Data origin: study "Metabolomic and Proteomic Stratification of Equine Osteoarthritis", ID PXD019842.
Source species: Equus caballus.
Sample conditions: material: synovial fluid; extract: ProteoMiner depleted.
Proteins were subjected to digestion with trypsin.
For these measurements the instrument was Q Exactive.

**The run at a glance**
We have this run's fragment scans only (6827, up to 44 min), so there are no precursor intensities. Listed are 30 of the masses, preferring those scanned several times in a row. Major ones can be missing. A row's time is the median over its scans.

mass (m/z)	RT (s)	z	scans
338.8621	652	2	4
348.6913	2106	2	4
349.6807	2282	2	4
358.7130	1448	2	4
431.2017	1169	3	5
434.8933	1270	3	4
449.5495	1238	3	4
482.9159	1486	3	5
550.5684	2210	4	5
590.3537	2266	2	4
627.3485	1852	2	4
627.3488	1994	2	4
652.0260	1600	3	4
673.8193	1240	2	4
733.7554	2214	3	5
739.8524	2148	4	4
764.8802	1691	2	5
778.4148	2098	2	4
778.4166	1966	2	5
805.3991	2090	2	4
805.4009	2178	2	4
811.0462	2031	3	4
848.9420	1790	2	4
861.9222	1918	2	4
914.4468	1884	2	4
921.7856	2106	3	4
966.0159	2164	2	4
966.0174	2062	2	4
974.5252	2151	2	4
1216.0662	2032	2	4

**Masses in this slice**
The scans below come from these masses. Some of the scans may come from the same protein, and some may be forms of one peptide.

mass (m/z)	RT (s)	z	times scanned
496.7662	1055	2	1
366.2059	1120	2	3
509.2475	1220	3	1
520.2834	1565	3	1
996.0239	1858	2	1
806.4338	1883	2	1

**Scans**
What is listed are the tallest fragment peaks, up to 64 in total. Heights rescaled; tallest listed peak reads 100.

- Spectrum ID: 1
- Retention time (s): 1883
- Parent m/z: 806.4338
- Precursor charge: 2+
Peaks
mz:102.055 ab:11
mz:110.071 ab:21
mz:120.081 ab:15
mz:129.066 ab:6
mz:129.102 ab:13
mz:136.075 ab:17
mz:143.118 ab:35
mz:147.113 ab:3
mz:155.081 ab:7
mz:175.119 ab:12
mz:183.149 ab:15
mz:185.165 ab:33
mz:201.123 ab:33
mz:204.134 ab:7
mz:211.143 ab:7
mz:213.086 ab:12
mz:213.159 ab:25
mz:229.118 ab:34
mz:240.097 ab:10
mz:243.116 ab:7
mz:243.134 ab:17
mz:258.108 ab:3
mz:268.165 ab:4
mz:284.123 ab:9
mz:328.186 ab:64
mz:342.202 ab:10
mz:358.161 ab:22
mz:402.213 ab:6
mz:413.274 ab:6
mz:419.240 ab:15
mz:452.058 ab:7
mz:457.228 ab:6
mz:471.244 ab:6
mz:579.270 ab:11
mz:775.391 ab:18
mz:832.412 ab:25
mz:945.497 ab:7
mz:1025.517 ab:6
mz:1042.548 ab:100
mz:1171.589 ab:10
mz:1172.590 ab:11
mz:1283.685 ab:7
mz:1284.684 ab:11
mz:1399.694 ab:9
Peptide call: VLDLEPLGPVC(+57.02)PFR
Reliability: confident, 99%
Labelled peaks: 1042.548 -> y9+, 328.186 -> b3+, 229.118 -> internal LD, 185.165 -> a2+, 201.123 -> internal LD-CO, 832.412 -> y7+, 213.159 -> b2+, 358.161 -> internal DLE, 775.391 -> y6+, 243.134 -> internal LE, 183.149 -> internal PL-CO, 120.081 -> F immonium, 419.240 -> y3+, 175.119 -> y1+, 102.055 -> E immonium, 579.270 -> y4+, 1284.684 -> y11+, 1172.590 -> y10+ isotope, 342.202 -> internal LDL, 1171.589 -> y10+, 1399.694 -> y12+, 945.497 -> y8+, 211.143 -> internal PL, 155.081 -> internal GP, 1025.517 -> y9-NH3+, 402.213 -> y3-NH3+, 471.244 -> internal LDLE, 268.165 -> internal PLG

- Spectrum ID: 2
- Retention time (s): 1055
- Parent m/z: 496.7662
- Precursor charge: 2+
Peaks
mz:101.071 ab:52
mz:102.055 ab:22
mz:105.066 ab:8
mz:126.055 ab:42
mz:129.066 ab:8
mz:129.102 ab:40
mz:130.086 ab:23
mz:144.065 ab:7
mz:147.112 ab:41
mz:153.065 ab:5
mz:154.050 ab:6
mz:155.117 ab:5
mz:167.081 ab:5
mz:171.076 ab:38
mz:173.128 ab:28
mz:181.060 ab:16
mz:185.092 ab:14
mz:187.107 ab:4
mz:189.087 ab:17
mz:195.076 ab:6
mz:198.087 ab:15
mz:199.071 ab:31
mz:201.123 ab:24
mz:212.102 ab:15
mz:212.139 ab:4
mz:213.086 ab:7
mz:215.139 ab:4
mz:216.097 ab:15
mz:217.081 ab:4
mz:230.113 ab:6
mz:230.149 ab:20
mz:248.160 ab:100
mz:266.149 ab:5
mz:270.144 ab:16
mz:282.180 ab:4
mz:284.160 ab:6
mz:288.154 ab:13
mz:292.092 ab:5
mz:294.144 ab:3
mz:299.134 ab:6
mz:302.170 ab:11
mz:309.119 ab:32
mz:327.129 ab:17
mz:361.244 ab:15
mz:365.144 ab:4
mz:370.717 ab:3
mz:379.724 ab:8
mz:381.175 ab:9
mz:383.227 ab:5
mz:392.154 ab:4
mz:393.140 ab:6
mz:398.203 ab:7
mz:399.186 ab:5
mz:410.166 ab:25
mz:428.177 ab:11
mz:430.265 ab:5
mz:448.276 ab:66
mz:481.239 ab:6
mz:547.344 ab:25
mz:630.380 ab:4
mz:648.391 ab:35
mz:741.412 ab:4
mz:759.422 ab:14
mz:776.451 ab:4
Peptide call: ESQTVSITK
Reliability: confident, 99%
Labelled peaks: 248.160 -> y2+, 448.276 -> y4+, 101.071 -> Q immonium, 147.112 -> y1+, 129.102 -> y1-H2O+, 648.391 -> y6+, 199.071 -> b2-H2O+, 173.128 -> internal TV-CO, 547.344 -> y5+, 201.123 -> internal TV, 130.086 -> y1-NH3+, 102.055 -> a1+, 230.149 -> y2-H2O+, 327.129 -> b3-H2O+, 189.087 -> a2+, 270.144 -> internal TVS-H2O, 361.244 -> y3+, 198.087 -> internal SQ-H2O, 212.102 -> internal QT-H2O, 216.097 -> internal SQ, 759.422 -> y7-NH3+, 288.154 -> internal TVS, 428.177 -> b4-H2O+, 302.170 -> internal SIT, 379.724 -> y7-H2O++, 284.160 -> internal SIT-H2O, 230.113 -> internal QT, 430.265 -> y4-H2O+, 776.451 -> y7+, 215.139 -> internal IT, 187.107 -> internal VS, 630.380 -> y6-H2O+, 217.081 -> b2+

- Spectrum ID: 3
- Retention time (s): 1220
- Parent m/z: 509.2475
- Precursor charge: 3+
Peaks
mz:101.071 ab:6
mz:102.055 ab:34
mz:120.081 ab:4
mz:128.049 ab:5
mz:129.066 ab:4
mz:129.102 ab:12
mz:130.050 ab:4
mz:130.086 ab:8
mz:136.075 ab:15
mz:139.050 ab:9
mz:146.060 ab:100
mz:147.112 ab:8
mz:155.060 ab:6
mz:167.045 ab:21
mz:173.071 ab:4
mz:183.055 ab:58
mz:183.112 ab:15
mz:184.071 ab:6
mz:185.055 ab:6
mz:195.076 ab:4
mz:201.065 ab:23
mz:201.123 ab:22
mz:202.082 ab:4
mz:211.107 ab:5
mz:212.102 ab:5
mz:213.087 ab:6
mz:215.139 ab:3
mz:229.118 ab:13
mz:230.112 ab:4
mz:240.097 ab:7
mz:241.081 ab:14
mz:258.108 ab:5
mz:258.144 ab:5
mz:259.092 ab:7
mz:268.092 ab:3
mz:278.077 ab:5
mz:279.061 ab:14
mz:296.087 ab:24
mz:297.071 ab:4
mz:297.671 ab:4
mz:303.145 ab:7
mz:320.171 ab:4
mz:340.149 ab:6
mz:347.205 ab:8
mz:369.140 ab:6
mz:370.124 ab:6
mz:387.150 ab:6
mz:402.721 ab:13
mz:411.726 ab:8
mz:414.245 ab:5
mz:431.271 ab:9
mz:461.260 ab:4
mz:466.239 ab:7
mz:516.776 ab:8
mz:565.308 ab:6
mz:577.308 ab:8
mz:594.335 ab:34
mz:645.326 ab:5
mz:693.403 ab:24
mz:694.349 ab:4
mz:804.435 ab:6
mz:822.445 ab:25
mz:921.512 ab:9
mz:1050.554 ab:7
Peptide call: W(+31.99)QEEVEVYRQK
Reliability: probable, 85%
Labelled peaks: 594.335 -> y4+, 102.055 -> E immonium, 822.445 -> y6+, 693.403 -> y5+, 136.075 -> Y immonium, 402.721 -> y6-H2O++, 129.102 -> y1-H2O+, 431.271 -> y3+, 921.512 -> y7+, 130.086 -> y1-NH3+, 516.776 -> y8-H2O++, 411.726 -> y6++, 577.308 -> y4-NH3+, 347.205 -> y5++, 147.112 -> y1+, 1050.554 -> y8+, 804.435 -> y6-H2O+, 387.150 -> internal QEE, 101.071 -> Q immonium, 369.140 -> internal QEE-H2O, 258.144 -> y2-NH3+, 414.245 -> y3-NH3+, 645.326 -> y10-H2O++, 461.260 -> y7++, 297.671 -> y4++

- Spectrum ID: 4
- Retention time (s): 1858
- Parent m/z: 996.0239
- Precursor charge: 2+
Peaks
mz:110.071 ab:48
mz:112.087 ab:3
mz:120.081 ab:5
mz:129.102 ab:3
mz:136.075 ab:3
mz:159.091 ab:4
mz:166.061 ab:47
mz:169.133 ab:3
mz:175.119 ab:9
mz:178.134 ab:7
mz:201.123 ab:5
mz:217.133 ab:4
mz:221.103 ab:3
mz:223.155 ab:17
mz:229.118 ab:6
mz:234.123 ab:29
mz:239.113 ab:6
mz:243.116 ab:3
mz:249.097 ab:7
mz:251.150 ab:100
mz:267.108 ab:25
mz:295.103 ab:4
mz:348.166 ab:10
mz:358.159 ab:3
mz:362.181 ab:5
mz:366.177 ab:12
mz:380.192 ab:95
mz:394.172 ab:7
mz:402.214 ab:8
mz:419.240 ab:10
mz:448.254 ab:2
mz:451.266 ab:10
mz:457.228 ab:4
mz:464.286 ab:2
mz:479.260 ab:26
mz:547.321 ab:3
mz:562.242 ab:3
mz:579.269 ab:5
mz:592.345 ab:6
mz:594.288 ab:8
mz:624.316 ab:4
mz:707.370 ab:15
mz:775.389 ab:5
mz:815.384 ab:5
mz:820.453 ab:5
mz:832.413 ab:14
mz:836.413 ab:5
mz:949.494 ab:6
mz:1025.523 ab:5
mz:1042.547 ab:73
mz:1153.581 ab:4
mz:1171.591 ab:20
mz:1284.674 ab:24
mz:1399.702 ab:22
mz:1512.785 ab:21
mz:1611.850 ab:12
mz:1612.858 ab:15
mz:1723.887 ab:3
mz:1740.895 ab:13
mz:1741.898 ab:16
Relative to scan 1, this peptide measures about 379.18 Da heavier. Shared peaks include that scan's y3+, y4+, y6+, y7+, y9+, y10+, y11+ and y12+. Moved by the same mass: scan 1's b2+ to 592.345 (b5+ here), b3+ to 707.370 (b6+ here).
Peptide call: IHEVLDLEPLGPVC(+57.02)PFR
Reliability: confident, 99%
Labelled peaks: 251.150 -> b2+, 380.192 -> b3+, 1042.547 -> y9+, 110.071 -> H immonium, 479.260 -> b4+, 267.108 -> internal HE, 1284.674 -> y11+, 1399.702 -> y12+, 1512.785 -> y13+, 1171.591 -> y10+, 223.155 -> a2+, 1741.898 -> y15+ isotope, 1612.858 -> y14+ isotope, 707.370 -> b6+, 832.413 -> y7+, 1740.895 -> y15+, 366.177 -> internal HEV, 1611.850 -> y14+, 348.166 -> internal HEV-H2O, 451.266 -> a4+, 419.240 -> y3+, 175.119 -> y1+, 402.214 -> y3-NH3+, 249.097 -> internal HE-H2O, 229.118 -> internal EV, 592.345 -> b5+, 239.113 -> internal HE-CO, 949.494 -> b8+, 1025.523 -> y9-NH3+, 362.181 -> b3-H2O+, 579.269 -> y4+, 120.081 -> F immonium, 820.453 -> b7+, 775.389 -> y6+, 815.384 -> y7-NH3+, 201.123 -> internal EV-CO, 624.316 -> internal PLGPVC(+57.02), 457.228 -> internal EVLD, 1153.581 -> y10-H2O+, 562.242 -> y4-NH3+, 112.087 -> R-NH3 immonium, 358.159 -> internal DLE, 464.286 -> internal PLGPV

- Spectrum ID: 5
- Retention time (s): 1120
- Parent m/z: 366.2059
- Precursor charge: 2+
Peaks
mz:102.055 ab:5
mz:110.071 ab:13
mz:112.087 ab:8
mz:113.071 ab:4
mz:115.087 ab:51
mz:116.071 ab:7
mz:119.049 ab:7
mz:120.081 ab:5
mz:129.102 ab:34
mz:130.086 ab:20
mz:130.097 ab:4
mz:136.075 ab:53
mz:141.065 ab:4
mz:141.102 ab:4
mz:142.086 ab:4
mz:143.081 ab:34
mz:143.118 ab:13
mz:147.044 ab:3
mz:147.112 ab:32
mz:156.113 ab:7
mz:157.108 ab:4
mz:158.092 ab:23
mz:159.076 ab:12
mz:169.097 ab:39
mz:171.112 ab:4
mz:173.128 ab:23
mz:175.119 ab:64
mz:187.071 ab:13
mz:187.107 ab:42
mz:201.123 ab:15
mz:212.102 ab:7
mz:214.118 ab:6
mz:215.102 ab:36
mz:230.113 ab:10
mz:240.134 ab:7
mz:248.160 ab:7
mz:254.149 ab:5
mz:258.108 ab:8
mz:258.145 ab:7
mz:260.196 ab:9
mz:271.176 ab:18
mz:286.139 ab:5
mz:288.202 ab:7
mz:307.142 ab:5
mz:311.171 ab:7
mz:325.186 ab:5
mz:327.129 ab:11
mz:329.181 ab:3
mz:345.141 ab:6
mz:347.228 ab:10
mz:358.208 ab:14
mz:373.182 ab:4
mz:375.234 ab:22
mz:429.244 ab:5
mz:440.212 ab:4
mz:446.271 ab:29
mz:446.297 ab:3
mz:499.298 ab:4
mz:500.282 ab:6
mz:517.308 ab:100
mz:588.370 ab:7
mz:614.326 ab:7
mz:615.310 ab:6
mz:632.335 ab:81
Peptide call: VDAASLR
Reliability: confident, 99%
Labelled peaks: 517.308 -> y5+, 632.335 -> y6+, 175.119 -> y1+, 115.087 -> internal AA-CO, 187.107 -> a2+, 215.102 -> b2+, 143.081 -> internal AA, 446.271 -> y4+, 173.128 -> internal SL-CO, 158.092 -> y1-NH3+, 375.234 -> y3+, 271.176 -> y2-NH3+, 201.123 -> internal SL, 358.208 -> y3-NH3+, 187.071 -> internal DA, 159.076 -> internal AS, 230.113 -> internal AAS, 258.108 -> internal DAA, 112.087 -> R-NH3 immonium, 288.202 -> y2+, 212.102 -> internal AAS-H2O, 614.326 -> y6-H2O+, 258.145 -> a3+, 500.282 -> y5-NH3+, 345.141 -> internal DAAS, 615.310 -> y6-NH3+, 429.244 -> y4-NH3+, 286.139 -> b3+, 157.108 -> y1-H2O+, 499.298 -> y5-H2O+, 141.065 -> internal AS-H2O

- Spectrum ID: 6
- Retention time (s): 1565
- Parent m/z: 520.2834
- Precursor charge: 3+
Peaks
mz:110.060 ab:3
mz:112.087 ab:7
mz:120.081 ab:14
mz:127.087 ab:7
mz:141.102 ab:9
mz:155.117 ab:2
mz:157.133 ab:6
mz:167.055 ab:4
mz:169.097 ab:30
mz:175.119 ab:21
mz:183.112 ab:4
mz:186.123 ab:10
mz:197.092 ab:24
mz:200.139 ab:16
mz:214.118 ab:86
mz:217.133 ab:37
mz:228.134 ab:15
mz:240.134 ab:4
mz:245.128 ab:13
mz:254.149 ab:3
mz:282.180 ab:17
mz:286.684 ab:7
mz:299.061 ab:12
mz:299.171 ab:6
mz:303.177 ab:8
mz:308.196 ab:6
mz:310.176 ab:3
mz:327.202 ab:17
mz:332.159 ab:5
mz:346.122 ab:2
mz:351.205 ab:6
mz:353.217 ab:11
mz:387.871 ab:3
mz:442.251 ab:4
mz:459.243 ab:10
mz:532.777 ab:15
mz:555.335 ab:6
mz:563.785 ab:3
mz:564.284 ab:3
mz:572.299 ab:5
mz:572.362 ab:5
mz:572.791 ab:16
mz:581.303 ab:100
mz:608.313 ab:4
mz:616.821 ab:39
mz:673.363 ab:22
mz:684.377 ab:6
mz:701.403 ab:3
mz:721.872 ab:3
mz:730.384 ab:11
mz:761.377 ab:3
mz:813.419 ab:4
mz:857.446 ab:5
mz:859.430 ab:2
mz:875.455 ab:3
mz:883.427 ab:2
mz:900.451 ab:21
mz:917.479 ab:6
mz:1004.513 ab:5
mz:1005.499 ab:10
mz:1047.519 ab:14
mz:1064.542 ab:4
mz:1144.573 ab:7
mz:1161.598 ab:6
Peptide call: VNLAPFSEELRQR
Reliability: confident, 99%
Labelled peaks: 581.303 -> y9++, 214.118 -> b2+, 616.821 -> y10++, 217.133 -> internal PF-CO, 169.097 -> internal AP, 197.092 -> b2-NH3+, 673.363 -> y11++, 900.451 -> y7-NH3+, 175.119 -> y1+, 282.180 -> internal LAP, 327.202 -> b3+, 572.791 -> y9-NH3++, 200.139 -> internal NL-CO, 532.777 -> y8++, 228.134 -> internal NL, 120.081 -> F immonium, 1047.519 -> y8-NH3+, 245.128 -> internal PF, 730.384 -> y12++, 186.123 -> a2+, 459.243 -> y7++, 141.102 -> internal AP-CO, 303.177 -> y2+, 112.087 -> R-NH3 immonium, 1144.573 -> y9-NH3+, 286.684 -> y4++, 299.171 -> internal NLA, 917.479 -> y7+, 351.205 -> y5++, 555.335 -> y4-NH3+, 1161.598 -> y9+, 684.377 -> y5-NH3+, 572.362 -> y4+, 572.299 -> y9-H2O++, 332.159 -> internal PFS, 1064.542 -> y8+, 813.419 -> y6-NH3+, 608.313 -> y10-NH3++, 442.251 -> y3-NH3+, 721.872 -> y12-NH3++, 310.176 -> b3-NH3+, 701.403 -> y5+, 346.122 -> internal SEE

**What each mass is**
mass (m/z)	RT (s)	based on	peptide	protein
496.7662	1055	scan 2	ESQTVSITK	Ig-like domain-containing protein (H9GZV1)
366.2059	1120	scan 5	VDAASLR	DCN
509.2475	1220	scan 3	W(+31.99)QEEVEVYRQK	APOA1
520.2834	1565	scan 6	VNLAPFSEELRQR	APOA1
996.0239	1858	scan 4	IHEVLDLEPLGPVC(+57.02)PFR	DCN
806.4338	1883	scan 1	VLDLEPLGPVC(+57.02)PFR	DCN

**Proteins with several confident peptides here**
- Scans 1, 4 and 5: 3 peptides of Decorin (DCN, O46542). These scans cover residues 42-58 and 237-243 of its 360 residues.
- Scans 3 and 6: 2 peptides of Apolipoprotein A-I (APOA1, A0A9L0RR06). These scans cover residues 131-141 and 169-181 of its 251 residues.